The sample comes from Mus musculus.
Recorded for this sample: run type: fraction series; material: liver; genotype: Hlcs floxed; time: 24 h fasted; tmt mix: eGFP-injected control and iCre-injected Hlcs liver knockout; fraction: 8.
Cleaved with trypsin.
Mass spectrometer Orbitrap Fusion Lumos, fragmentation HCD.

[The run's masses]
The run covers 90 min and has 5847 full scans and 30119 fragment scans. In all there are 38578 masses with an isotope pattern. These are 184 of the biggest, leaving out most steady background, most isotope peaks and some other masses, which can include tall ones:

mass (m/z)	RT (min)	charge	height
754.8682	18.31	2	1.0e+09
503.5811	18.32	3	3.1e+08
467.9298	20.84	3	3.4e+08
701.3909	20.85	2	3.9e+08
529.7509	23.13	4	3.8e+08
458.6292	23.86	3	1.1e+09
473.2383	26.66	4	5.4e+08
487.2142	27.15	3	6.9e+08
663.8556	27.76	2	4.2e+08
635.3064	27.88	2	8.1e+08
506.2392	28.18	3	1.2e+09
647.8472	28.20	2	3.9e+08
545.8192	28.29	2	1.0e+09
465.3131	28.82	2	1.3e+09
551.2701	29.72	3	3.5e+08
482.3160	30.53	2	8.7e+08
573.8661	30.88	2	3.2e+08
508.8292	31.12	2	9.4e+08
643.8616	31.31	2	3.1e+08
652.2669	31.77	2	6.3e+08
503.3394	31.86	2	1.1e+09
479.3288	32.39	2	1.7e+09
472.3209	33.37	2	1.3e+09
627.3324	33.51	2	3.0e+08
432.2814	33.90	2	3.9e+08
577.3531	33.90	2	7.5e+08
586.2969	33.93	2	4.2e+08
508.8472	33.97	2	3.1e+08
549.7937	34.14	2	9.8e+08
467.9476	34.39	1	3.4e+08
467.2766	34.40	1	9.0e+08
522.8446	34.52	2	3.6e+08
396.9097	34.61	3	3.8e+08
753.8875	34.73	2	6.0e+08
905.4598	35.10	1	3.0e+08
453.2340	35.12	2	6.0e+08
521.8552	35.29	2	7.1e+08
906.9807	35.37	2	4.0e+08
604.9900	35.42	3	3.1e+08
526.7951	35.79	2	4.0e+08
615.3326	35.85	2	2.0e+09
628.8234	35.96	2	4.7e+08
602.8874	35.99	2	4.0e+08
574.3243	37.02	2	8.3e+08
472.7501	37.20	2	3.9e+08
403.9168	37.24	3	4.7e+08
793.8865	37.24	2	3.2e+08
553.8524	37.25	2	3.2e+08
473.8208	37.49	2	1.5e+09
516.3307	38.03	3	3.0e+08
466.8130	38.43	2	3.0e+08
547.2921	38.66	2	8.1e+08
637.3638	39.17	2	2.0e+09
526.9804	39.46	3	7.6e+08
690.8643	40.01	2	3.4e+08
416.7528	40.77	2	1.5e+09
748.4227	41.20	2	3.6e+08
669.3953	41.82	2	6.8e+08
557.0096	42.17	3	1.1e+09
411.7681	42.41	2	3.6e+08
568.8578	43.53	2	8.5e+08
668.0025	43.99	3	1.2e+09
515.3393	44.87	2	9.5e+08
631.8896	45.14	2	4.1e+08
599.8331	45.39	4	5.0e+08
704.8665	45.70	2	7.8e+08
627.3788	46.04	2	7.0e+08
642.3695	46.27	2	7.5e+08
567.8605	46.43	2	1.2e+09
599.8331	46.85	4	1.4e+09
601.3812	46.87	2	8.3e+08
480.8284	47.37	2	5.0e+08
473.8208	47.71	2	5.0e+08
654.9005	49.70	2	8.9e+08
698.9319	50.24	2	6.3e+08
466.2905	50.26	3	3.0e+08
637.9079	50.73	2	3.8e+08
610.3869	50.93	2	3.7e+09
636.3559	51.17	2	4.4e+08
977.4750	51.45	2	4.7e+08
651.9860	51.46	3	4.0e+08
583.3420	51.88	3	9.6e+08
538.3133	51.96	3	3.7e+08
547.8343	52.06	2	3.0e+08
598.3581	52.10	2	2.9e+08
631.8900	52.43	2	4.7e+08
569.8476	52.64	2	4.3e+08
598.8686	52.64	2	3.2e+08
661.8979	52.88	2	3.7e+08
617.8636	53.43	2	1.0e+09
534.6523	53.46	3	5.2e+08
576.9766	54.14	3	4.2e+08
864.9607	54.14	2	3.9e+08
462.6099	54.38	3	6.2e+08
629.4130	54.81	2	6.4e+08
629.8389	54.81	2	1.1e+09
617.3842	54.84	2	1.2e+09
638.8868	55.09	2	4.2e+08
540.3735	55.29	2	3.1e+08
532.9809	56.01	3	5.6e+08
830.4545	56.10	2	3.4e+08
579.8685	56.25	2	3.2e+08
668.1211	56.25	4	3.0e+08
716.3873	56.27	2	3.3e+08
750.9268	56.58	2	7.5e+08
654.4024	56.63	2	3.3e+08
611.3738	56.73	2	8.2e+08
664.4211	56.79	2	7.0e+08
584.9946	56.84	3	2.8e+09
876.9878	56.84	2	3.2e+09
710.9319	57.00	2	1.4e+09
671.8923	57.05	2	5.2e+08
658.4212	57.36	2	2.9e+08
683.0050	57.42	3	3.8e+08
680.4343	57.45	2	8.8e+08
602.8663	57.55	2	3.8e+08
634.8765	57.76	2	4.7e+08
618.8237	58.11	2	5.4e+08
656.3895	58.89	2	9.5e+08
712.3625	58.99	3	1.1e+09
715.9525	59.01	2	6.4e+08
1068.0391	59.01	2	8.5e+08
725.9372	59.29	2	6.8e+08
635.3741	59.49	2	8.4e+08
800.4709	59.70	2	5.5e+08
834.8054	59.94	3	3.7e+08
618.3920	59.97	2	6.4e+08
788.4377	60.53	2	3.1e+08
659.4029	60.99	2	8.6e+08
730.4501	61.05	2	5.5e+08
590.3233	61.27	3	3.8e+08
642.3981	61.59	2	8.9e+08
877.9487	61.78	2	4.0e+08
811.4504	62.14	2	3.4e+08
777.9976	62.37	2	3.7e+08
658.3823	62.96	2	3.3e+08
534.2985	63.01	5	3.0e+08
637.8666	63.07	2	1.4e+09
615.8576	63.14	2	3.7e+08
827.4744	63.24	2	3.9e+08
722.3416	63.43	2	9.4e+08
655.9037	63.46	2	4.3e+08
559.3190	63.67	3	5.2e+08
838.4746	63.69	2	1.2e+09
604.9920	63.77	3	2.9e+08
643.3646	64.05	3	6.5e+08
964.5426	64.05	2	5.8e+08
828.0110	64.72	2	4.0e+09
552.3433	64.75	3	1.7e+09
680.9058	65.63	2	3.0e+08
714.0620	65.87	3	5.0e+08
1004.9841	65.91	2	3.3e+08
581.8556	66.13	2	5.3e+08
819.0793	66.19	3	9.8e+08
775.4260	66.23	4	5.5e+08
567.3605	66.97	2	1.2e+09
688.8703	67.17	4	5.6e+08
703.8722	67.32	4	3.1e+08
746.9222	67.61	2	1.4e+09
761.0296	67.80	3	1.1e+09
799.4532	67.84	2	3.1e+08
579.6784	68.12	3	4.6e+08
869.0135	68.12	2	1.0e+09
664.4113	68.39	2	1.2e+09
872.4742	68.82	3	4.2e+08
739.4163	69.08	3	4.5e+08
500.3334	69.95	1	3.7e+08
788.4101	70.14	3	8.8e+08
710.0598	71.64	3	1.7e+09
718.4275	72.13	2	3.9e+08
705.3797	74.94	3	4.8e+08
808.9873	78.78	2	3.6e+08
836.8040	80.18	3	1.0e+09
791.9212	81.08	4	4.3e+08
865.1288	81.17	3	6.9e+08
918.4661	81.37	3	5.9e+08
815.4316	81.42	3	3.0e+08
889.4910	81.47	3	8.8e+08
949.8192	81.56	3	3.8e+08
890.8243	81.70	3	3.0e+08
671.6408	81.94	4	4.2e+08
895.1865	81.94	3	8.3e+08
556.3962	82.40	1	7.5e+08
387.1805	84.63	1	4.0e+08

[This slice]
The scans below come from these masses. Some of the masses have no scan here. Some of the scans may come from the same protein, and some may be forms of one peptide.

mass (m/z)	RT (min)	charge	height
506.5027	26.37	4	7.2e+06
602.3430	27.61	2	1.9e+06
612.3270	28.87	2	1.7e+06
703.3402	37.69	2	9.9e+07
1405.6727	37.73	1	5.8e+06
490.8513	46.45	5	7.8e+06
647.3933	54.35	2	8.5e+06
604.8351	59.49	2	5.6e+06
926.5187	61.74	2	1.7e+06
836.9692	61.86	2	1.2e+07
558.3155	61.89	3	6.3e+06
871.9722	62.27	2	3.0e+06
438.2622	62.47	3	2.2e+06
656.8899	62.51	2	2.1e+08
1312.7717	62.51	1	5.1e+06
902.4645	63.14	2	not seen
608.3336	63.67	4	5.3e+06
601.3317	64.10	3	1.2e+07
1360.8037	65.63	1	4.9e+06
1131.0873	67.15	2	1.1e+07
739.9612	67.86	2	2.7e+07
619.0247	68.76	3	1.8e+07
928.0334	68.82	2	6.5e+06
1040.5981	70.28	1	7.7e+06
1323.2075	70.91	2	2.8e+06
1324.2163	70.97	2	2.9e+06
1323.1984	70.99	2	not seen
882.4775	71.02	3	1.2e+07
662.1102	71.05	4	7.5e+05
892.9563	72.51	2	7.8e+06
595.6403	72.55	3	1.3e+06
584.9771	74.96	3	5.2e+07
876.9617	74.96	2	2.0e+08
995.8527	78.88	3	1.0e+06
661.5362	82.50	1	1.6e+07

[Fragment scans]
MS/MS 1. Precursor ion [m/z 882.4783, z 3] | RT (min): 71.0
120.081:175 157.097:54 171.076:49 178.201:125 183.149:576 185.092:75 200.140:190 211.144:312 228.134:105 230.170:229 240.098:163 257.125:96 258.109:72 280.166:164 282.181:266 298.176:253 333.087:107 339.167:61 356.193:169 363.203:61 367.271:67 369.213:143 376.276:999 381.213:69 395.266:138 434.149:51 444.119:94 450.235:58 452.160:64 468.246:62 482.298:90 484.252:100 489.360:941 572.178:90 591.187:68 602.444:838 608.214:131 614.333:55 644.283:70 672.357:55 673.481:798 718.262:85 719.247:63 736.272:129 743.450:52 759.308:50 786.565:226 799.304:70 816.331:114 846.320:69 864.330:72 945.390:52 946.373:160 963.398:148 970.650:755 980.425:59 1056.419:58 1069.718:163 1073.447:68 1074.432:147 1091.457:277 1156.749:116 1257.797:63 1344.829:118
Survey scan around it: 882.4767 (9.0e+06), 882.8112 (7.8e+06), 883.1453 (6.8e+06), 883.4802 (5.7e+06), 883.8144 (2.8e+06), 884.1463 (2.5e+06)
First choice: NLQQC(+57.02)DGFQPISTSVSPLALIK(+229.16) (near certain, 99%)
Protein: Apolipoprotein B-100 (Apob, E9Q414)
Peak assignments: 120.081 immonium F, 157.097 internal-SP-CO, 183.149 internal-PI-CO, 185.092 internal-SP, 200.140 a2, 211.144 internal-PI, 228.134 b2, 230.170 cleaved tag, 257.125 internal-QQ, 280.166 internal-PIS-H2O, 282.181 internal-PLA, 298.176 internal-PIS, 333.087 internal-C(+57.02)DG, 339.167 b3-NH3, 356.193 b3, 369.213 internal-SPLA, 376.276 y1, 395.266 internal-PLAL, 484.252 b4, 489.360 y2, 602.444 y3, 644.283 b5, 673.481 y4, 759.308 b6, 786.565 y5, 799.304 b7-NH3, 816.331 b7, 945.390 b8-H2O, 946.373 b8-NH3, 963.398 b8, 970.650 y7, 1069.718 y8, 1073.447 b9-H2O, 1074.432 b9-NH3, 1091.457 b9, 1156.749 y9, 1257.797 y10, 1344.829 y11

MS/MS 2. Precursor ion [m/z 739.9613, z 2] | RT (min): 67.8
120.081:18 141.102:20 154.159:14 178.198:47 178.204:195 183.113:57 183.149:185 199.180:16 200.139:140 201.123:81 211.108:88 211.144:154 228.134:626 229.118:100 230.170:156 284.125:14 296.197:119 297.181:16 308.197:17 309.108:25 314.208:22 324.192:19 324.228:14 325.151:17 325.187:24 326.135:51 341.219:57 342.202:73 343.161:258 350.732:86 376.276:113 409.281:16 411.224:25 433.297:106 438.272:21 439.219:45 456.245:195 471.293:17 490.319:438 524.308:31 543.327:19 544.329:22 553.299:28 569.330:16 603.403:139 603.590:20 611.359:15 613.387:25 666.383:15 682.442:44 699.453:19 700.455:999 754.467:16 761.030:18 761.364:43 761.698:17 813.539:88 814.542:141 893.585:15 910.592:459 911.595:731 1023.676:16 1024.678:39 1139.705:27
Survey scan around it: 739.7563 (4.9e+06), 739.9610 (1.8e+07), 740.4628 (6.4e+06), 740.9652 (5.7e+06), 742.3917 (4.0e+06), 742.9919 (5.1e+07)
First choice: INIDIPLPLGGK(+229.16) (near certain, 99%)
Protein: Apolipoprotein B-100 (Apob, E9Q414)
Peak assignments: 183.149 internal-IP-CO, 200.139 a2, 201.123 internal-ID-CO, 211.108 b2-NH3, 211.144 internal-IP, 228.134 b2, 229.118 internal-ID, 230.170 cleaved tag, 308.197 internal-PLP, 324.192 b3-NH3, 324.228 internal-IPL, 325.187 internal-PLGG, 341.219 b3, 342.202 internal-IDI, 343.161 internal-NID, 376.276 y1, 433.297 y2, 439.219 b4-NH3, 456.245 b4, 490.319 y3, 569.330 b5, 603.403 y4, 666.383 b6, 700.455 y5, 813.539 y6, 910.592 y7, 1023.676 y8

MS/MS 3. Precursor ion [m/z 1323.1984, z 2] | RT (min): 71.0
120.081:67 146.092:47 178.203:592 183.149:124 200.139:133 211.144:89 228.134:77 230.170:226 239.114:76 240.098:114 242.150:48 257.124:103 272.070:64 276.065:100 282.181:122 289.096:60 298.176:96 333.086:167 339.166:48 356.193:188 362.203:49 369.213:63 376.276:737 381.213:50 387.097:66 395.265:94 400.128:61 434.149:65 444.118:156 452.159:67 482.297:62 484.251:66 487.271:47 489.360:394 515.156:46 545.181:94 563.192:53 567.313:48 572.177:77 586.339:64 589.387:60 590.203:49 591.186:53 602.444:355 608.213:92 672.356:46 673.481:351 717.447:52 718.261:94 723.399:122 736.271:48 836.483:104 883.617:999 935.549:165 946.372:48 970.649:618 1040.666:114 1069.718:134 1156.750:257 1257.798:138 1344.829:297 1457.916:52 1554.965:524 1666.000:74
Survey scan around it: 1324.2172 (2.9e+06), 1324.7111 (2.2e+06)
The same neutral mass as scan 1, in a different charge state and at about the same time. Recurring here: that scan's y2, y3, y4, y7, y8, y9, y10 and y11.
First choice: NLQQC(+57.02)DGFQPISTSVSPLALIK(+229.16) (very likely, 90%)
Protein: Apolipoprotein B-100 (Apob, E9Q414)
Peak assignments: 120.081 immonium F, 183.149 internal-PI-CO, 200.139 a2, 211.144 internal-PI, 228.134 b2, 230.170 cleaved tag, 242.150 internal-LQ, 257.124 internal-QQ, 276.065 internal-C(+57.02)D, 282.181 internal-PLA, 289.096 internal-QC(+57.02), 298.176 internal-PIS, 333.086 internal-C(+57.02)DG, 339.166 b3-NH3, 356.193 b3, 369.213 internal-SPLA, 376.276 y1, 395.265 internal-PLAL, 484.251 b4, 489.360 y2, 602.444 y3, 673.481 y4, 883.617 y6, 935.549 y16-NH3^2, 946.372 b8-NH3, 970.649 y7, 1069.718 y8, 1156.750 y9, 1257.798 y10, 1344.829 y11, 1457.916 y12, 1554.965 y13, 1666.000 y14-NH3

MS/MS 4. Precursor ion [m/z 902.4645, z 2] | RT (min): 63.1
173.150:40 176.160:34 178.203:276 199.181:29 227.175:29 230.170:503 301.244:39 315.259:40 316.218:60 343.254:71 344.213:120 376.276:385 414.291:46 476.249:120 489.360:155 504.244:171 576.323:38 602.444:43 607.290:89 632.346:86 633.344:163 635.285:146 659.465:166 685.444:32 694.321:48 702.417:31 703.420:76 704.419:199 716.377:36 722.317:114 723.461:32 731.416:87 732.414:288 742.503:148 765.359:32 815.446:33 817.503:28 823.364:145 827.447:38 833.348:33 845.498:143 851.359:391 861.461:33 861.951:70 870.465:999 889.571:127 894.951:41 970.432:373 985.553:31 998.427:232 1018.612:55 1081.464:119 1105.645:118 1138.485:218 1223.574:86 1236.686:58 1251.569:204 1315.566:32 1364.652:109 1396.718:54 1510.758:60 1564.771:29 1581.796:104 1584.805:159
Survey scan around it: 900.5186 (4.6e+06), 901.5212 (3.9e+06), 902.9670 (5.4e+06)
First choice: (+229.16)-NC(+57.02)MSEFM(+15.99)GLIK(+229.16) (near certain, 99%)
Protein: Homogentisate 1,2-dioxygenase (Hgd, O09173)
Peak assignments: 230.170 cleaved tag, 316.218 a1, 344.213 b1, 376.276 y1, 476.249 a2, 489.360 y2, 504.244 b2, 576.323 y8-H2O^2, 602.444 y3, 607.290 a3, 635.285 b3, 659.465 y4, 694.321 a4, 722.317 b4, 742.503 y5-CH4SO, 823.364 a5, 833.348 b5-H2O, 851.359 b5, 870.465 prec-CH4SO^2, 889.571 y6-CH4SO, 970.432 a6, 998.427 b6, 1018.612 y7-CH4SO, 1081.464 b7-CH4SO, 1105.645 y8-CH4SO, 1138.485 b8-CH4SO, 1236.686 y9-CH4SO, 1251.569 b9-CH4SO, 1315.566 b9, 1364.652 b10-CH4SO, 1396.718 y10-CH4SO

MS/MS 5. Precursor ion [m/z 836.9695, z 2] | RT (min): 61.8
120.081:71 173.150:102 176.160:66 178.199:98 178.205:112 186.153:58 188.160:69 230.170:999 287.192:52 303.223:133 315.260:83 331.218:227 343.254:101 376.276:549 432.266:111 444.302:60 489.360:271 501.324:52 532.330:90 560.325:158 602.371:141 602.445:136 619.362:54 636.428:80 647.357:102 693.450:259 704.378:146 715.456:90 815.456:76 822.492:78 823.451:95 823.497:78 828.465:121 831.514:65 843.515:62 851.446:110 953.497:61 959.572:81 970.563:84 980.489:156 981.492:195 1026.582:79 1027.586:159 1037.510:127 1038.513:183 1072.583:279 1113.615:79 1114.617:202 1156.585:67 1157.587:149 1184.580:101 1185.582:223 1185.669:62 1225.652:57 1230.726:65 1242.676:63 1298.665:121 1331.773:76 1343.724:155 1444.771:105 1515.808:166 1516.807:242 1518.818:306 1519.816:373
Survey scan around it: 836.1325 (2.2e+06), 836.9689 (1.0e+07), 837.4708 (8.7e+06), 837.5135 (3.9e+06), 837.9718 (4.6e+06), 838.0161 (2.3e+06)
First choice: (+229.16)-TTQSGFEGFLK(+229.16) (near certain, 99%)
Protein: Uricase (Uox, P25688)
Peak assignments: 120.081 immonium F, 230.170 cleaved tag, 303.223 a1, 331.218 b1, 376.276 y1, 432.266 b2, 489.360 y2, 532.330 a3, 560.325 b3, 619.362 a4, 636.428 y3, 647.357 b4, 693.450 y4, 704.378 b5, 822.492 y5, 823.451 a6, 823.497 y5 M+1, 851.446 b6, 980.489 b7, 1026.582 y7, 1037.510 b8, 1113.615 y8, 1156.585 a9, 1184.580 b9

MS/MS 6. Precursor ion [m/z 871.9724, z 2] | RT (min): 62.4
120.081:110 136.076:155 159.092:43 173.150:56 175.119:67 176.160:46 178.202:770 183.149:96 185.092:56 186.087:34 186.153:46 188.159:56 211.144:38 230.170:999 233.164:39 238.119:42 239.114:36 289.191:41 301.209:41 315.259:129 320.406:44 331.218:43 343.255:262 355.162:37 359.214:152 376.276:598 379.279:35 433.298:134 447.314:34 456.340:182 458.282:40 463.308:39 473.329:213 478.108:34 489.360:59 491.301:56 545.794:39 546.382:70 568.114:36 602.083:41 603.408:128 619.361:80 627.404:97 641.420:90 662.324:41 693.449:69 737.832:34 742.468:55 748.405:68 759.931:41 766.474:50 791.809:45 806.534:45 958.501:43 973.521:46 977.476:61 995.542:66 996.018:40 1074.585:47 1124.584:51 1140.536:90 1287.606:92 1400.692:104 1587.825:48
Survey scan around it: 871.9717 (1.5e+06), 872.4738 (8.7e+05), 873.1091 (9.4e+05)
First choice: (+229.16)-ILFYNDEQDK(+229.16) (near certain, 99%)
Protein: Rho-associated protein kinase 1 (Rock1, P70335)
Peak assignments: 120.081 immonium F, 136.076 immonium Y, 230.170 cleaved tag, 315.259 a1, 343.255 b1, 376.276 y1, 456.340 b2, 491.301 y2, 603.408 b3, 619.361 y3, 748.405 y4, 766.474 b4, 977.476 y6, 995.542 b6, 1124.584 b7, 1140.536 y7, 1287.606 y8, 1400.692 y9

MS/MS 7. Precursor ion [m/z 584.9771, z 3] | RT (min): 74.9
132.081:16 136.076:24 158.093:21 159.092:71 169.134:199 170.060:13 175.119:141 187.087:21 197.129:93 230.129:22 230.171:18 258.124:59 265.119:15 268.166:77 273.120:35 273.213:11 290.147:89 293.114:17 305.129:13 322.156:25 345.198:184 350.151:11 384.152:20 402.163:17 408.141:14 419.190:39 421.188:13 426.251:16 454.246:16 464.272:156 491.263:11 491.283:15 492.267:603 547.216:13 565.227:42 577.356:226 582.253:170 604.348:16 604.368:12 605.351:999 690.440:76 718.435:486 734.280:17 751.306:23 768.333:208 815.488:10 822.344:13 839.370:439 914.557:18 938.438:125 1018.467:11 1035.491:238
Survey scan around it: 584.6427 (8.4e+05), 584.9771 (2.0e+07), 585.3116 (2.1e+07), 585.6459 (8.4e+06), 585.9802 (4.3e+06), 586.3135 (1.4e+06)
First choice: (+229.16)-DFLIPVAWYEDR (near certain, 99%)
Protein: Homogentisate 1,2-dioxygenase (Hgd, O09173)
Peak assignments: 136.076 immonium Y, 158.093 y1-NH3, 159.092 immonium W, 169.134 internal-PV-CO, 175.119 y1, 197.129 internal-PV, 230.129 internal-AW-CO, 230.171 cleaved tag, 258.124 internal-AW, 265.119 internal-YE-CO, 268.166 internal-PVA, 273.120 y2-NH3, 290.147 y2, 293.114 internal-YE, 322.156 internal-WY-CO, 345.198 b1, 350.151 internal-WY, 402.163 y3-NH3, 408.141 internal-YED, 419.190 y3, 421.188 internal-AWY, 454.246 internal-PVAW, 464.272 a2, 492.267 b2, 565.227 y4-NH3, 577.356 a3, 582.253 y4, 605.351 b3, 690.440 a4, 718.435 b4, 751.306 y5-NH3, 768.333 y5, 815.488 b5, 822.344 y6-NH3, 839.370 y6, 914.557 b6, 938.438 y7, 1018.467 y8-NH3, 1035.491 y8

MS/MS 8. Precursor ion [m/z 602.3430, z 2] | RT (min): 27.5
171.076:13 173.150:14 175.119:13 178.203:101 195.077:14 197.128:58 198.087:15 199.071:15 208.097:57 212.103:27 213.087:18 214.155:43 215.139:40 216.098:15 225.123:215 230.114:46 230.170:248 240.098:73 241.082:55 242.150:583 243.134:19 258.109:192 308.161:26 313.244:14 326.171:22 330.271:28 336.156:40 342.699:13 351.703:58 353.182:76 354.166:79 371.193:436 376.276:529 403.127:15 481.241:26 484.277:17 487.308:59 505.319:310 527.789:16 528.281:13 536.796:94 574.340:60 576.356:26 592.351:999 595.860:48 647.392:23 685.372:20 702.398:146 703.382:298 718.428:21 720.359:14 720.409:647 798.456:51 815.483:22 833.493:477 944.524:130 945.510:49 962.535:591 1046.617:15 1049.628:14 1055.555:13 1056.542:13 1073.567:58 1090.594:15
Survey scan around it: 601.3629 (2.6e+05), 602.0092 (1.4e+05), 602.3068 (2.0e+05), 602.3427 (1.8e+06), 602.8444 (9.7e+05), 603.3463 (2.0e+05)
First choice: IQELQSEK(+229.16) (near certain, 99%)
Protein: Rho-associated protein kinase 1 (Rock1, P70335)
Peak assignments: 198.087 internal-QS-H2O, 214.155 a2, 215.139 internal-EL-CO, 216.098 internal-QS, 225.123 b2-NH3, 230.114 internal-QE-CO, 230.170 cleaved tag, 240.098 internal-QE-H2O, 242.150 b2, 243.134 internal-EL, 258.109 internal-QE, 351.703 y4-H2O^2, 353.182 b3-H2O, 354.166 b3-NH3, 371.193 b3, 376.276 y1, 484.277 b4, 487.308 y2-H2O, 505.319 y2, 536.796 y7-H2O^2, 574.340 y3-H2O, 592.351 y3, 702.398 y4-H2O, 703.382 y4-NH3, 720.409 y4, 815.483 y5-H2O, 833.493 y5, 944.524 y6-H2O, 945.510 y6-NH3, 962.535 y6, 1073.567 y7-NH3, 1090.594 y7

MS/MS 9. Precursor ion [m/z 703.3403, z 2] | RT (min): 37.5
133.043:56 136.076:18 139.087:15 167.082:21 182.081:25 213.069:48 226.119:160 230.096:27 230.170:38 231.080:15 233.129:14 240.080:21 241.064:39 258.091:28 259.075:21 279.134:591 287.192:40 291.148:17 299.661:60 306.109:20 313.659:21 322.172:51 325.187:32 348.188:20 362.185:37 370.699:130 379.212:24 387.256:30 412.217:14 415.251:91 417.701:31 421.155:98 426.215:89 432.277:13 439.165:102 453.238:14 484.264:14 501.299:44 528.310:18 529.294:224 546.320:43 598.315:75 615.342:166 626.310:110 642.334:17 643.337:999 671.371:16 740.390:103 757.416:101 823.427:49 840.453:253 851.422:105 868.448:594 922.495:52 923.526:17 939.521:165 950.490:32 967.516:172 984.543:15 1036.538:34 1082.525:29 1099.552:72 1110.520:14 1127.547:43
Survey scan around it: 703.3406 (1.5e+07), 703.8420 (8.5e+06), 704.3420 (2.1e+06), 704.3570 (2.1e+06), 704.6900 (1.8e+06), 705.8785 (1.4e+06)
First choice: (+229.16)-GQNNPQVC(+57.02)PY (near certain, 99%)
Protein: Homogentisate 1,2-dioxygenase (Hgd, O09173)
Peak assignments: 133.043 immonium C(cam), 136.076 immonium Y, 182.081 y1, 226.119 internal-PQ, 230.096 internal-C(+57.02)P-CO, 230.170 cleaved tag, 258.091 internal-C(+57.02)P, 279.134 y2, 287.192 b1, 325.187 internal-PQV, 387.256 a2, 415.251 b2, 421.155 y3-H2O, 439.165 y3, 501.299 a3, 529.294 b3, 615.342 a4, 626.310 b4-NH3, 643.337 b4, 740.390 b5, 840.453 a6, 851.422 b6-NH3, 868.448 b6, 939.521 a7, 950.490 b7-NH3, 967.516 b7, 1099.552 a8, 1110.520 b8-NH3, 1127.547 b8

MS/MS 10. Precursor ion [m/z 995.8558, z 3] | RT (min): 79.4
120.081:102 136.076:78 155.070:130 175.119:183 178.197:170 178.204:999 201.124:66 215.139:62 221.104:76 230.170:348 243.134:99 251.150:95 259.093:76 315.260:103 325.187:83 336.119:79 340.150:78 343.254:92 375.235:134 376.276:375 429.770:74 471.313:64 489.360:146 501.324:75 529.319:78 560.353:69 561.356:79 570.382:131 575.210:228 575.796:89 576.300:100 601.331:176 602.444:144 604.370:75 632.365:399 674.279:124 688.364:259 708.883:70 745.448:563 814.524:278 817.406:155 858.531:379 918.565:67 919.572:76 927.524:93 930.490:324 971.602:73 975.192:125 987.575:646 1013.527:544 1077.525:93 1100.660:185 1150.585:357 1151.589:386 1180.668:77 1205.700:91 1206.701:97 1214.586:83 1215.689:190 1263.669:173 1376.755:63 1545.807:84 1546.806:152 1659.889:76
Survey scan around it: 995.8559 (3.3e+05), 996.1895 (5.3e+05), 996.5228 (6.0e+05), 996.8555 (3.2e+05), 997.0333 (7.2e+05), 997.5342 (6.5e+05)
First choice: (+229.16)-ITGMLLEIDNSELLHM(+15.99)LESPESLR (near certain, 99%)
Protein: Polyadenylate-binding protein 1 (Pabpc1, P29341)
Peak assignments: 175.119 y1, 230.170 cleaved tag, 315.260 a1, 343.254 b1, 375.235 y3, 501.324 b3, 601.331 y5, 604.370 a4, 632.365 b4, 688.364 y6, 745.448 b5, 817.406 y7, 858.531 b6, 930.490 y8, 987.575 b7, 1013.527 y9-CH4SO, 1077.525 y9, 1100.660 b8, 1150.585 y10-CH4SO, 1151.589 y10-CH4SO M+1, 1214.586 y10, 1215.689 b9, 1263.669 y11-CH4SO, 1376.755 y12-CH4SO, 1545.807 b12, 1546.806 b12 M+1

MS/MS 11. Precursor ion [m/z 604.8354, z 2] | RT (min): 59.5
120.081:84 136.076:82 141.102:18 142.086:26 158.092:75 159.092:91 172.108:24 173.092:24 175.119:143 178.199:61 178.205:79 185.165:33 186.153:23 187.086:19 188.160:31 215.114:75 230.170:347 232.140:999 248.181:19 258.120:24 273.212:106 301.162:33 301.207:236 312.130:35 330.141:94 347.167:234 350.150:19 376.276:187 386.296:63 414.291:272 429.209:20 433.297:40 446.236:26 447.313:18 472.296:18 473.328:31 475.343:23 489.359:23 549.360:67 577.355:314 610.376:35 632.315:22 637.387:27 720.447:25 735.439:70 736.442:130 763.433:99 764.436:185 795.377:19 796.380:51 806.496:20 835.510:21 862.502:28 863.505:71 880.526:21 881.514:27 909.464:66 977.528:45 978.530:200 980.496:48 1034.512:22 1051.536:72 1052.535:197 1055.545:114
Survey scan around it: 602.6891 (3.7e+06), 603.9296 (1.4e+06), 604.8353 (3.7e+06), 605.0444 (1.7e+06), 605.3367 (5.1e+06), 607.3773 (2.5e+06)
First choice: (+229.16)-ALYWVN(+0.98)GR (near certain, 99%)
Protein: Apolipoprotein B-100 (Apob, E9Q414)
Peak assignments: 136.076 immonium Y, 158.092 y1-NH3, 159.092 immonium W, 175.119 y1, 215.114 y2-NH3, 230.170 cleaved tag, 232.140 y2, 273.212 a1, 301.207 b1, 330.141 y3-NH3, 347.167 y3, 350.150 internal-YW, 386.296 a2, 414.291 b2, 429.209 y4-NH3, 446.236 y4, 549.360 a3, 577.355 b3, 632.315 y5, 735.439 a4, 763.433 b4, 795.377 y6, 862.502 b5, 977.528 b6

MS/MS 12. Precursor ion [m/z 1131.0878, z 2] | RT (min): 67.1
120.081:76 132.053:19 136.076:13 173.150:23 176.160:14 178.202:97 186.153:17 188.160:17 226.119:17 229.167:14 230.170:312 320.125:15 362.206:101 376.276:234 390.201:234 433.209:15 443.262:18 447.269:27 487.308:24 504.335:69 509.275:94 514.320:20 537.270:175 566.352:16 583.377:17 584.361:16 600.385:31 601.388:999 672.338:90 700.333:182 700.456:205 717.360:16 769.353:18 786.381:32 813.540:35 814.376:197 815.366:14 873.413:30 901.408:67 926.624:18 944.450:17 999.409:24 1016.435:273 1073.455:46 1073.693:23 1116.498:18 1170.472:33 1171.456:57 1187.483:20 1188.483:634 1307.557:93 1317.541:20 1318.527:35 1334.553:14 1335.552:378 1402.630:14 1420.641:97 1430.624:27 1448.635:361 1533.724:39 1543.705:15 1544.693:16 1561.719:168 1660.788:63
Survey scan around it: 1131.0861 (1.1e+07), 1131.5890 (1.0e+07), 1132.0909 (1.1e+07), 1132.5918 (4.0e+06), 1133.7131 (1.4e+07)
First choice: (+229.16)-C(+57.02)FYNSDGDFLIVPQK(+229.16) (near certain, 99%)
Protein: Homogentisate 1,2-dioxygenase (Hgd, O09173)
Peak assignments: 120.081 immonium F, 136.076 immonium Y, 226.119 internal-PQ, 230.170 cleaved tag, 320.125 internal-GDF, 362.206 a1, 376.276 y1, 390.201 b1, 433.209 internal-GDFL, 487.308 y2-NH3, 504.335 y2, 509.275 a2, 537.270 b2, 583.377 y3-H2O, 584.361 y3-NH3, 601.388 y3, 672.338 a3, 700.333 b3, 700.456 y4, 786.381 a4, 813.540 y5, 814.376 b4, 873.413 a5, 901.408 b5, 926.624 y6, 999.409 b6-NH3, 1016.435 b6, 1073.455 b7, 1073.693 y7, 1170.472 b8-H2O, 1171.456 b8-NH3, 1188.483 b8, 1307.557 a9, 1317.541 b9-H2O, 1318.527 b9-NH3, 1335.552 b9, 1420.641 a10, 1430.624 b10-H2O, 1448.635 b10, 1533.724 a11, 1543.705 b11-H2O, 1544.693 b11-NH3, 1561.719 b11, 1660.788 b12

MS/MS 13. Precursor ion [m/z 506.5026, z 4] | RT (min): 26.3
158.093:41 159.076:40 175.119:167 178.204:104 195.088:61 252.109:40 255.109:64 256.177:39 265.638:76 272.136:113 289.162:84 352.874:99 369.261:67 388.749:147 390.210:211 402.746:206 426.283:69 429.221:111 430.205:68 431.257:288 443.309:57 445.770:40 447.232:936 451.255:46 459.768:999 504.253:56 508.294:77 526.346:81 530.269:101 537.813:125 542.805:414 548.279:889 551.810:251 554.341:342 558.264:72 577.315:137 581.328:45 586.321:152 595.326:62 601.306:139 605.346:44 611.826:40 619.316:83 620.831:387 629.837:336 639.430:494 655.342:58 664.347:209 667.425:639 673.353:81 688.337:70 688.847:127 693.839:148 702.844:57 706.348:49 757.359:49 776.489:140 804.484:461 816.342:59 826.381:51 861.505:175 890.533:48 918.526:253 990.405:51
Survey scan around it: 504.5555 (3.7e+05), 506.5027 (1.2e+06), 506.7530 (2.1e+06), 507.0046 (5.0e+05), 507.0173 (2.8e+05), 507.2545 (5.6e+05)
First choice: no confident match

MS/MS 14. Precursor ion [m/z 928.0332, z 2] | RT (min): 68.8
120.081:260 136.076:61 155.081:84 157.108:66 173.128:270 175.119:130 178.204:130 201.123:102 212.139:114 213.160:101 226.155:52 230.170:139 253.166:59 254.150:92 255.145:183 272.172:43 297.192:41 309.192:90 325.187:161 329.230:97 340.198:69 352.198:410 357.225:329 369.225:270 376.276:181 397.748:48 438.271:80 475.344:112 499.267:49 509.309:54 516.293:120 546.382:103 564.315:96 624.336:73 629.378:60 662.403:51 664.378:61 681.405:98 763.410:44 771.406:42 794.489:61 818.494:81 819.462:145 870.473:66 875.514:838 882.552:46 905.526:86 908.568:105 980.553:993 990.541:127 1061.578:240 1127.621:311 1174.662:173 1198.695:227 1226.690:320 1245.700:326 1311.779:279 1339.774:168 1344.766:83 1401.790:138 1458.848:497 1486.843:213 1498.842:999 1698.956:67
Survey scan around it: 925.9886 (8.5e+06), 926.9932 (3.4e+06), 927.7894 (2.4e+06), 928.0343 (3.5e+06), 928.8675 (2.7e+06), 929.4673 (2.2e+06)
First choice: SLRPGVAIADFVIFPPR (near certain, 99%)
Protein: Homogentisate 1,2-dioxygenase (Hgd, O09173)
Peak assignments: 120.081 immonium F, 155.081 internal-PG, 157.108 y1-H2O, 173.128 a2, 175.119 y1, 201.123 b2, 213.160 internal-VI, 254.150 internal-PGV, 255.145 y2-NH3, 272.172 y2, 325.187 internal-PGVA, 329.230 a3, 340.198 b3-NH3, 352.198 y3-NH3, 357.225 b3, 369.225 y3, 397.748 b8^2, 438.271 internal-PGVAI, 499.267 y4-NH3, 509.309 internal-PGVAIA, 516.293 y4, 564.315 b11^2, 629.378 y5, 664.378 b7-NH3, 681.405 b7, 794.489 b8, 819.462 y15-NH3^2, 875.514 y7, 980.553 b10, 990.541 y8, 1061.578 y9, 1127.621 b11, 1174.662 y10, 1198.695 a12, 1226.690 b12, 1245.700 y11, 1311.779 a13, 1339.774 b13, 1344.766 y12, 1401.790 y13, 1458.848 a14, 1486.843 b14, 1498.842 y14

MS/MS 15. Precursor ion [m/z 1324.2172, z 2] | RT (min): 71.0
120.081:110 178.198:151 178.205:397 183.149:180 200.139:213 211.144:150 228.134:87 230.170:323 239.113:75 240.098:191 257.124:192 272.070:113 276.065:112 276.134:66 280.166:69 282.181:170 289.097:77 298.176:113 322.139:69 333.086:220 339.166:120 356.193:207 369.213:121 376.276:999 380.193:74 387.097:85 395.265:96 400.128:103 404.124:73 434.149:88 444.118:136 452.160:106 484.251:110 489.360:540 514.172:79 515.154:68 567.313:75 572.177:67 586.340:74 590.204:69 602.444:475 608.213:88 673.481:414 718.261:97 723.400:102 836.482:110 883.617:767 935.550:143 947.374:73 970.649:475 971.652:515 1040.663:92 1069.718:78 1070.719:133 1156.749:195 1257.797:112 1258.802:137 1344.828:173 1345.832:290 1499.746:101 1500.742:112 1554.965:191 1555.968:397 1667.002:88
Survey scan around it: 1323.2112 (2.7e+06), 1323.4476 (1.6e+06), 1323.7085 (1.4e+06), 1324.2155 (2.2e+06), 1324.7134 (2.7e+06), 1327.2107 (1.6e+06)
Compared with scan 1, this peptide measures about 2.01 Da heavier. Recurring here: scan 1's y2, y3, y4, y7, y8, y9, y10 and y11.
First choice: (+229.16)-QQC(+57.02)DGFQPISTSVSPLALIK(+229.16) (very likely, 90%)
Protein: Apolipoprotein B-100 (Apob, E9Q414)
Peak assignments: 120.081 immonium F, 230.170 cleaved tag, 280.166 internal-PIS-H2O, 282.181 internal-PLA, 298.176 internal-PIS, 333.086 internal-C(+57.02)DG, 369.213 internal-SPLA, 376.276 y1, 395.265 internal-PLAL, 404.124 internal-QC(+57.02)D, 489.360 y2, 602.444 y3, 673.481 y4, 883.617 y6, 935.550 y16-NH3^2, 970.649 y7, 971.652 y7 M+1, 1069.718 y8, 1156.749 y9, 1257.797 y10, 1258.802 y10 M+1, 1344.828 y11, 1554.965 y13

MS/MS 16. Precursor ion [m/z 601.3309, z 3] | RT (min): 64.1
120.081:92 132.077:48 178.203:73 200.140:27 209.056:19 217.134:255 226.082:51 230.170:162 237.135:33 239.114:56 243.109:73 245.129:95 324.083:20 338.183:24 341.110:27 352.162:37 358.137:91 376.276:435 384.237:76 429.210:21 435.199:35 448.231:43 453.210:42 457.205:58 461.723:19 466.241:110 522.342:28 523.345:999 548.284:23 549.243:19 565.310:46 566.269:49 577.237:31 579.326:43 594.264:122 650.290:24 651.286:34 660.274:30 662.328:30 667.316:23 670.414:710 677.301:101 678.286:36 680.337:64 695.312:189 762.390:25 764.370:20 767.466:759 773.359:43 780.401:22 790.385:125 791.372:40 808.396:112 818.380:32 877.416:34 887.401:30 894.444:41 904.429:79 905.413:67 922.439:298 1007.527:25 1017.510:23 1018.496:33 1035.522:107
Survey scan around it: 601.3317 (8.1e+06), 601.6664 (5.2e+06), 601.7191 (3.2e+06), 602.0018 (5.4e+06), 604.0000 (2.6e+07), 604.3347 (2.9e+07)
First choice: NQDVHTINLPFFK(+229.16) (near certain, 99%)
Protein: Apolipoprotein B-100 (Apob, E9Q414)
Peak assignments: 120.081 immonium F, 217.134 internal-PF-CO, 226.082 b2-NH3, 230.170 cleaved tag, 237.135 internal-VH, 239.114 internal-HT, 243.109 b2, 245.129 internal-PF, 338.183 internal-VHT, 341.110 b3-NH3, 352.162 internal-DVH, 358.137 b3, 376.276 y1, 384.237 y4^2, 429.210 a4, 453.210 b8-NH3^2, 457.205 b4, 461.723 b8^2, 466.241 internal-HTIN, 523.345 y2, 566.269 a5, 577.237 b5-NH3, 594.264 b5, 667.316 a6, 670.414 y3, 677.301 b6-H2O, 678.286 b6-NH3, 695.312 b6, 767.466 y4, 780.401 a7, 790.385 b7-H2O, 791.372 b7-NH3, 808.396 b7, 894.444 a8, 904.429 b8-H2O, 905.413 b8-NH3, 922.439 b8, 1007.527 a9, 1017.510 b9-H2O, 1018.496 b9-NH3, 1035.522 b9

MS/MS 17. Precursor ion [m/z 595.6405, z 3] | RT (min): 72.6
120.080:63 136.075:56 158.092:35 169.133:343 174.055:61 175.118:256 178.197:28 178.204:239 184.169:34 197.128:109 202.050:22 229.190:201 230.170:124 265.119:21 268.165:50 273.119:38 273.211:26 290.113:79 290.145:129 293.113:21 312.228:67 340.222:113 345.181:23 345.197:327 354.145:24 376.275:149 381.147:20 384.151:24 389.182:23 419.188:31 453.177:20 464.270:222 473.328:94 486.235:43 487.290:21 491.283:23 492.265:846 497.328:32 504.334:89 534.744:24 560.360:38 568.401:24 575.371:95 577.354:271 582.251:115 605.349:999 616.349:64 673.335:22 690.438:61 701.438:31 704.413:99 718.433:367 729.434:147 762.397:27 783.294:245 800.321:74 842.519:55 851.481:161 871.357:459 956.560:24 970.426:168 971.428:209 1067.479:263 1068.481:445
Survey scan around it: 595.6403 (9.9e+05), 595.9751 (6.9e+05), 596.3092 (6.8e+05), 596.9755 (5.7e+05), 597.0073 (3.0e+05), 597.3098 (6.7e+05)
Against scan 7, this peptide measures about 31.99 Da heavier. The peaks in common include scan 7's b1, b2, b3, b4, y1, y2, y3 and y4. Shifted by that mass: scan 7's y5 to 800.321, y6 to 871.357, y7 to 970.426, y8 to 1067.479.
First choice: (+229.16)-DFLIPVAW(+31.99)YEDR (very likely, 90%)
Protein: Homogentisate 1,2-dioxygenase (Hgd, O09173)
Peak assignments: 120.080 immonium F, 136.075 immonium Y, 158.092 y1-NH3, 169.133 internal-PV-CO, 175.118 y1, 197.128 internal-PV, 230.170 cleaved tag, 265.119 internal-YE-CO, 268.165 internal-PVA, 273.119 y2-NH3, 290.113 internal-AW(+31.99), 290.145 y2, 293.113 internal-YE, 345.197 b1, 389.182 internal-VAW(+31.99), 419.188 y3, 453.177 internal-AW(+31.99)Y, 464.270 a2, 486.235 internal-PVAW(+31.99), 492.265 b2, 577.354 a3, 582.251 y4, 605.349 b3, 690.438 a4, 718.433 b4, 783.294 y5-NH3, 800.321 y5, 871.357 y6, 970.426 y7, 1067.479 y8

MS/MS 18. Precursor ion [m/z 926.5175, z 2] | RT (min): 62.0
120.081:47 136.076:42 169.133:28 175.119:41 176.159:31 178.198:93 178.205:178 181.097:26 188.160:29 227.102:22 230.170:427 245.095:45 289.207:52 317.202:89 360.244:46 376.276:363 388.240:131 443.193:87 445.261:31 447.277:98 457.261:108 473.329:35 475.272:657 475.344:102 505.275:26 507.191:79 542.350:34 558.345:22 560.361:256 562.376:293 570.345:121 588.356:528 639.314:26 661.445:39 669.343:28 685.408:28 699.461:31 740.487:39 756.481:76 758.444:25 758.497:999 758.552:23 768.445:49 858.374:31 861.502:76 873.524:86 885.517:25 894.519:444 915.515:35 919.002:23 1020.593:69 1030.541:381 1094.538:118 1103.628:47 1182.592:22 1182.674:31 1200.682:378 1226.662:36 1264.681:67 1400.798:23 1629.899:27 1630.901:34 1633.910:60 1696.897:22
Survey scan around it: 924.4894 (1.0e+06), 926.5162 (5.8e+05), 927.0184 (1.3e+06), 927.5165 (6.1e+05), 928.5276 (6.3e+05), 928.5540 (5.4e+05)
First choice: (+229.16)-SASLPM(+15.99)FDPVSVK(+229.16) (near certain, 99%)
Protein: Apolipoprotein B-100 (Apob, E9Q414)
Peak assignments: 120.081 immonium F, 230.170 cleaved tag, 245.095 internal-PM(+15.99), 289.207 a1, 317.202 b1, 360.244 a2, 376.276 y1, 388.240 b2, 447.277 a3, 457.261 b3-H2O, 475.272 b3, 475.344 y2, 507.191 internal-PM(+15.99)FD, 560.361 a4, 562.376 y3, 570.345 b4-H2O, 588.356 b4, 661.445 y4, 685.408 b5, 740.487 y5-H2O, 758.497 y5, 768.445 b6-CH4SO, 873.524 y6, 894.519 prec-CH4SO^2, 915.515 b7-CH4SO, 1020.593 y7, 1030.541 b8-CH4SO, 1094.538 b8, 1103.628 y8-CH4SO, 1200.682 y9-CH4SO, 1226.662 b10-CH4SO, 1264.681 y9, 1400.798 y11-CH4SO

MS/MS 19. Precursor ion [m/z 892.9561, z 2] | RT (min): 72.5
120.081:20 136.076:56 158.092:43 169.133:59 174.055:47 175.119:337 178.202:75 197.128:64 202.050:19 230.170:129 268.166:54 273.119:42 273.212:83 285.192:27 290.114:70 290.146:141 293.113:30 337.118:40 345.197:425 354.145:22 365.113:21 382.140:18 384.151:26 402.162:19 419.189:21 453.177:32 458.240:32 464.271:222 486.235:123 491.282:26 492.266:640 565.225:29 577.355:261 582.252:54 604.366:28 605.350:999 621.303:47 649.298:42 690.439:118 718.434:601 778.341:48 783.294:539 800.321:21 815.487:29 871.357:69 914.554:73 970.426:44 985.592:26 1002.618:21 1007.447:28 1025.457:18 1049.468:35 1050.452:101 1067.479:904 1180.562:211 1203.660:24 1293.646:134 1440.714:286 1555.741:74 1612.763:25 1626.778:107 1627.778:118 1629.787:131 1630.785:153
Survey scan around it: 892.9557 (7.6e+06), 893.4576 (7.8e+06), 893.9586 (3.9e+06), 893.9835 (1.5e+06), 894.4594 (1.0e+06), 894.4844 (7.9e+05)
Same neutral mass as scan 17, at another charge and at about the same time. Shared peaks include scan 17's y1, y2, y3, y4, y5, y6, y7 and y8.
First choice: (+229.16)-DFLIPVAW(+31.99)YEDR (very likely, 90%)
Protein: Homogentisate 1,2-dioxygenase (Hgd, O09173)
Peak assignments: 120.081 immonium F, 136.076 immonium Y, 158.092 y1-NH3, 169.133 internal-PV-CO, 175.119 y1, 197.128 internal-PV, 230.170 cleaved tag, 268.166 internal-PVA, 273.119 y2-NH3, 290.114 internal-AW(+31.99), 290.146 y2, 293.113 internal-YE, 345.197 b1, 354.145 internal-W(+31.99)Y-CO, 382.140 internal-W(+31.99)Y, 402.162 y3-NH3, 419.189 y3, 453.177 internal-AW(+31.99)Y, 464.271 a2, 486.235 internal-PVAW(+31.99), 492.266 b2, 565.225 y4-NH3, 577.355 a3, 582.252 y4, 605.350 b3, 649.298 internal-PVAW(+31.99)Y, 690.439 a4, 718.434 b4, 778.341 internal-PVAW(+31.99)YE, 783.294 y5-NH3, 800.321 y5, 815.487 b5, 871.357 y6, 914.554 b6, 970.426 y7, 985.592 b7, 1049.468 y8-H2O, 1050.452 y8-NH3, 1067.479 y8, 1180.562 y9, 1203.660 b8, 1293.646 y10, 1440.714 y11

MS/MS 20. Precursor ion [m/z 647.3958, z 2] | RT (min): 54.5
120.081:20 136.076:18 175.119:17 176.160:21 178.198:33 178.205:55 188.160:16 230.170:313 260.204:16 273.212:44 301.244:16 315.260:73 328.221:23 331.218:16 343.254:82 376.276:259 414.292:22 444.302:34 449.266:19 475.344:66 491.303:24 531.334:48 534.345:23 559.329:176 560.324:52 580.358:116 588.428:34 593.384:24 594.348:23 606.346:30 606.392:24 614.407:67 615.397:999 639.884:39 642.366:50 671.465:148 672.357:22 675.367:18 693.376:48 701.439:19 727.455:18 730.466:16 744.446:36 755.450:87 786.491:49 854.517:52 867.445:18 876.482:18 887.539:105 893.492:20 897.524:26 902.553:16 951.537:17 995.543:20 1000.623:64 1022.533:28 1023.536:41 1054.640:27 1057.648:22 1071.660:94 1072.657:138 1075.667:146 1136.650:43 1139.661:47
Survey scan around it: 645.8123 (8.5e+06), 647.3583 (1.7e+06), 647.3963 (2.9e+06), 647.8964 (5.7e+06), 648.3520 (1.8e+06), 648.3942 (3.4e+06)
First choice: (+229.16)-LTDM(+15.99)LVK(+229.16) (near certain, 99%)
Protein: Apolipoprotein B-100 (Apob, E9Q414)
Peak assignments: 230.170 cleaved tag, 315.260 a1, 343.254 b1, 376.276 y1, 444.302 b2, 475.344 y2, 531.334 a3, 559.329 b3, 588.428 y3, 615.397 prec-CH4SO^2, 642.366 b4-CH4SO, 671.465 y4-CH4SO, 755.450 b5-CH4SO, 786.491 y5-CH4SO, 854.517 b6-CH4SO, 887.539 y6-CH4SO, 951.537 y6

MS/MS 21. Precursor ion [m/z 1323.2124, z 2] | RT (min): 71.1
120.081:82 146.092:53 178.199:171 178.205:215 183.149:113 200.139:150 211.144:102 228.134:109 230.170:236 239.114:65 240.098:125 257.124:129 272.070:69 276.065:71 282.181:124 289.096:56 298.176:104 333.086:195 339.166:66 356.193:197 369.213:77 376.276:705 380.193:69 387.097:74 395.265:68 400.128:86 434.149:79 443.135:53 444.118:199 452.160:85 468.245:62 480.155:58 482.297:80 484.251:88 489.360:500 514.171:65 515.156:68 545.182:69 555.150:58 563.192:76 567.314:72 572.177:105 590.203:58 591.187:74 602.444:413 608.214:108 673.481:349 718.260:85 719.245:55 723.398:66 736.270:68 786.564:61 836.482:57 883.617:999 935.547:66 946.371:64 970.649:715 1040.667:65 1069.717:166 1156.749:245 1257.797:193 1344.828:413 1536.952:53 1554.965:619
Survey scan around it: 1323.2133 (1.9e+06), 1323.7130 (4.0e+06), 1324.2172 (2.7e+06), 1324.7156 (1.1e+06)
Same neutral mass as scan 1, at another charge and at about the same time. Shared peaks include that scan's y3, y4, y5, y7, y8, y9, y10 and y11.
First choice: NLQQC(+57.02)DGFQPISTSVSPLALIK(+229.16) (near certain, 99%)
Protein: Apolipoprotein B-100 (Apob, E9Q414)
Peak assignments: 120.081 immonium F, 183.149 internal-PI-CO, 200.139 a2, 211.144 internal-PI, 228.134 b2, 230.170 cleaved tag, 257.124 internal-QQ, 276.065 internal-C(+57.02)D, 282.181 internal-PLA, 289.096 internal-QC(+57.02), 298.176 internal-PIS, 333.086 internal-C(+57.02)DG, 339.166 b3-NH3, 356.193 b3, 369.213 internal-SPLA, 376.276 y1, 395.265 internal-PLAL, 480.155 internal-C(+57.02)DGF, 484.251 b4, 489.360 y2, 602.444 y3, 673.481 y4, 786.564 y5, 883.617 y6, 935.547 y16-NH3^2, 946.371 b8-NH3, 970.649 y7, 1069.717 y8, 1156.749 y9, 1257.797 y10, 1344.828 y11, 1536.952 y13-H2O, 1554.965 y13

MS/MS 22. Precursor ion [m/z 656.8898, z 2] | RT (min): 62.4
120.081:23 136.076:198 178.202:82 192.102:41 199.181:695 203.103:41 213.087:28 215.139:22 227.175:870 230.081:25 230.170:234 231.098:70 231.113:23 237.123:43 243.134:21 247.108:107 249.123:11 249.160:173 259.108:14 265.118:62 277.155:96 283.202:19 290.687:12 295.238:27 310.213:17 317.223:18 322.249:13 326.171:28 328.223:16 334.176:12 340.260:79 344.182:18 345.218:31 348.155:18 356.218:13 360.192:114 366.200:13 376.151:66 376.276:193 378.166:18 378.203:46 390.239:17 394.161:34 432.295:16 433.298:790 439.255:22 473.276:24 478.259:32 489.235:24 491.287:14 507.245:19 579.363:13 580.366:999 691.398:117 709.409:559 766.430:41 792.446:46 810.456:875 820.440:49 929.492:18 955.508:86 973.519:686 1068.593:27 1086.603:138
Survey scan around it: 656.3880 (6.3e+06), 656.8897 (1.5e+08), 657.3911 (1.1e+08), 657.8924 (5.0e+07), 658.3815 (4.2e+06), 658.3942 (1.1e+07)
First choice: LLIYTEFGK(+229.16) (near certain, 99%)
Protein: Homogentisate 1,2-dioxygenase (Hgd, O09173)
Peak assignments: 120.081 immonium F, 136.076 immonium Y, 199.181 a2, 203.103 internal-TE-CO, 213.087 internal-TE-H2O, 227.175 b2, 230.170 cleaved tag, 231.098 internal-TE, 237.123 internal-YT-CO, 247.108 internal-YT-H2O, 249.160 internal-IY-CO, 265.118 internal-YT, 277.155 internal-IY, 322.249 b3-H2O, 340.260 b3, 360.192 internal-IYT-H2O, 376.151 internal-YTE-H2O, 376.276 y1, 378.166 internal-TEF, 378.203 internal-IYT, 390.239 internal-LIY, 394.161 internal-YTE, 433.298 y2, 478.259 y6-H2O^2, 491.287 internal-LIYT, 507.245 internal-IYTE, 580.366 y3, 691.398 y4-H2O, 709.409 y4, 792.446 y5-H2O, 810.456 y5, 955.508 y6-H2O, 973.519 y6, 1068.593 y7-H2O, 1086.603 y7

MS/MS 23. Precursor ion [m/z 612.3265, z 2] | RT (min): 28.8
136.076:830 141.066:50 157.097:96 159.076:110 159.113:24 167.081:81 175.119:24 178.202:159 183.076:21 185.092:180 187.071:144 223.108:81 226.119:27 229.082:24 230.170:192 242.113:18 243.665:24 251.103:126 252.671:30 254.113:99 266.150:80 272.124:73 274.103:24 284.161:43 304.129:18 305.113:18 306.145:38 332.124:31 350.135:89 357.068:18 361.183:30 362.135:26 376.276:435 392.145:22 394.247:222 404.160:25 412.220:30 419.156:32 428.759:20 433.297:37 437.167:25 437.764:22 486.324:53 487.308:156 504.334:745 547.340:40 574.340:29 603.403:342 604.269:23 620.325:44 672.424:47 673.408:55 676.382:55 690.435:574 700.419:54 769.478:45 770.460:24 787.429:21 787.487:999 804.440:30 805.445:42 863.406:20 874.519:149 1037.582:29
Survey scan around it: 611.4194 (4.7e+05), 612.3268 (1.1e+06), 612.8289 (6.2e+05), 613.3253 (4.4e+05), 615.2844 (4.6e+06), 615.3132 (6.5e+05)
First choice: GEYSPSVQK(+229.16) (near certain, 99%)
Protein: Uricase (Uox, P25688)
Peak assignments: 136.076 immonium Y, 157.097 internal-SP-CO, 159.076 a2, 167.081 internal-SP-H2O, 185.092 internal-SP, 187.071 b2, 223.108 internal-YS-CO, 230.170 cleaved tag, 251.103 internal-YS, 254.113 internal-SPS-H2O, 266.150 internal-PSV-H2O, 272.124 internal-SPS, 284.161 internal-PSV, 332.124 b3-H2O, 350.135 b3, 376.276 y1, 394.247 y5^2, 412.220 internal-PSVQ, 419.156 b4-H2O, 428.759 y6-H2O^2, 437.167 b4, 437.764 y6^2, 486.324 y2-H2O, 487.308 y2-NH3, 504.334 y2, 603.403 y3, 672.424 y4-H2O, 673.408 y4-NH3, 690.435 y4, 769.478 y5-H2O, 770.460 y5-NH3, 787.487 y5, 874.519 y6, 1037.582 y7

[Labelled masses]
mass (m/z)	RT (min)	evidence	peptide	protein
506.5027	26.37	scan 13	no label	-
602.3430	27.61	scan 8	IQELQSEK(+229.16)	Rock1
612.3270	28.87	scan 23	GEYSPSVQK(+229.16)	Uox
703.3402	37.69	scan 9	(+229.16)-GQNNPQVC(+57.02)PY	Hgd
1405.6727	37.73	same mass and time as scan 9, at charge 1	(+229.16)-GQNNPQVC(+57.02)PY	Hgd
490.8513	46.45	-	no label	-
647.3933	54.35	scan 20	(+229.16)-LTDM(+15.99)LVK(+229.16)	Apob
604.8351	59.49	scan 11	(+229.16)-ALYWVN(+0.98)GR	Apob
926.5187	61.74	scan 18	(+229.16)-SASLPM(+15.99)FDPVSVK(+229.16)	Apob
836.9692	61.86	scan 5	(+229.16)-TTQSGFEGFLK(+229.16)	Uox
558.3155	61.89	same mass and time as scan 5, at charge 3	(+229.16)-TTQSGFEGFLK(+229.16)	Uox
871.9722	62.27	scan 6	(+229.16)-ILFYNDEQDK(+229.16)	Rock1
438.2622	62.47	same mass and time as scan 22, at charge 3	LLIYTEFGK(+229.16)	Hgd
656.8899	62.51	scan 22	LLIYTEFGK(+229.16)	Hgd
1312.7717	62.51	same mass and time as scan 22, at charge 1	LLIYTEFGK(+229.16)	Hgd
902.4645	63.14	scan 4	(+229.16)-NC(+57.02)MSEFM(+15.99)GLIK(+229.16)	Hgd
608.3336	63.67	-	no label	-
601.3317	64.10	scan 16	NQDVHTINLPFFK(+229.16)	Apob
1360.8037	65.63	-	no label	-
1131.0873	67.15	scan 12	(+229.16)-C(+57.02)FYNSDGDFLIVPQK(+229.16)	Hgd
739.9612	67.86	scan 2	INIDIPLPLGGK(+229.16)	Apob
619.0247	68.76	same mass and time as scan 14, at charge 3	SLRPGVAIADFVIFPPR	Hgd
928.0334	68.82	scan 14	SLRPGVAIADFVIFPPR	Hgd
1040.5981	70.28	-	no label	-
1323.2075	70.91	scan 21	NLQQC(+57.02)DGFQPISTSVSPLALIK(+229.16)	Apob
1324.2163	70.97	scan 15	(+229.16)-QQC(+57.02)DGFQPISTSVSPLALIK(+229.16)	Apob
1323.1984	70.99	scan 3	NLQQC(+57.02)DGFQPISTSVSPLALIK(+229.16)	Apob
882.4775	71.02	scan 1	NLQQC(+57.02)DGFQPISTSVSPLALIK(+229.16)	Apob
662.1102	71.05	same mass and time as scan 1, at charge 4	NLQQC(+57.02)DGFQPISTSVSPLALIK(+229.16)	Apob
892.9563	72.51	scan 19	(+229.16)-DFLIPVAW(+31.99)YEDR	Hgd
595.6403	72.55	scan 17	(+229.16)-DFLIPVAW(+31.99)YEDR	Hgd
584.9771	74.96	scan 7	(+229.16)-DFLIPVAWYEDR	Hgd
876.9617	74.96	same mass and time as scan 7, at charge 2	(+229.16)-DFLIPVAWYEDR	Hgd
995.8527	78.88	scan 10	(+229.16)-ITGMLLEIDNSELLHM(+15.99)LESPESLR	Pabpc1
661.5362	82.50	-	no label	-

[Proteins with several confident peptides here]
- Scans 1, 2, 3, 11, 15, 16, 18, 20 and 21: 7 peptides of Apolipoprotein B-100 (Apob, E9Q414). These scans cover residues 208-229, 642-654, 718-725, 1294-1305, 2062-2074 and 2418-2424 of its 4505 residues.
- Scans 4, 7, 9, 12, 14, 17, 19 and 22: 6 peptides of Homogentisate 1,2-dioxygenase (Hgd, O09173). These scans cover residues 28-37, 146-160, 163-171, 226-237, 305-321 and 337-347 of its 445 residues.
- Scans 5 and 23: 2 peptides of Uricase (Uox, P25688). These scans cover residues 165-175 and 228-236 of its 303 residues.
- Scans 6 and 8: 2 peptides of Rho-associated protein kinase 1 (Rock1, P70335). These scans cover residues 878-885 and 1150-1159 of its 1354 residues.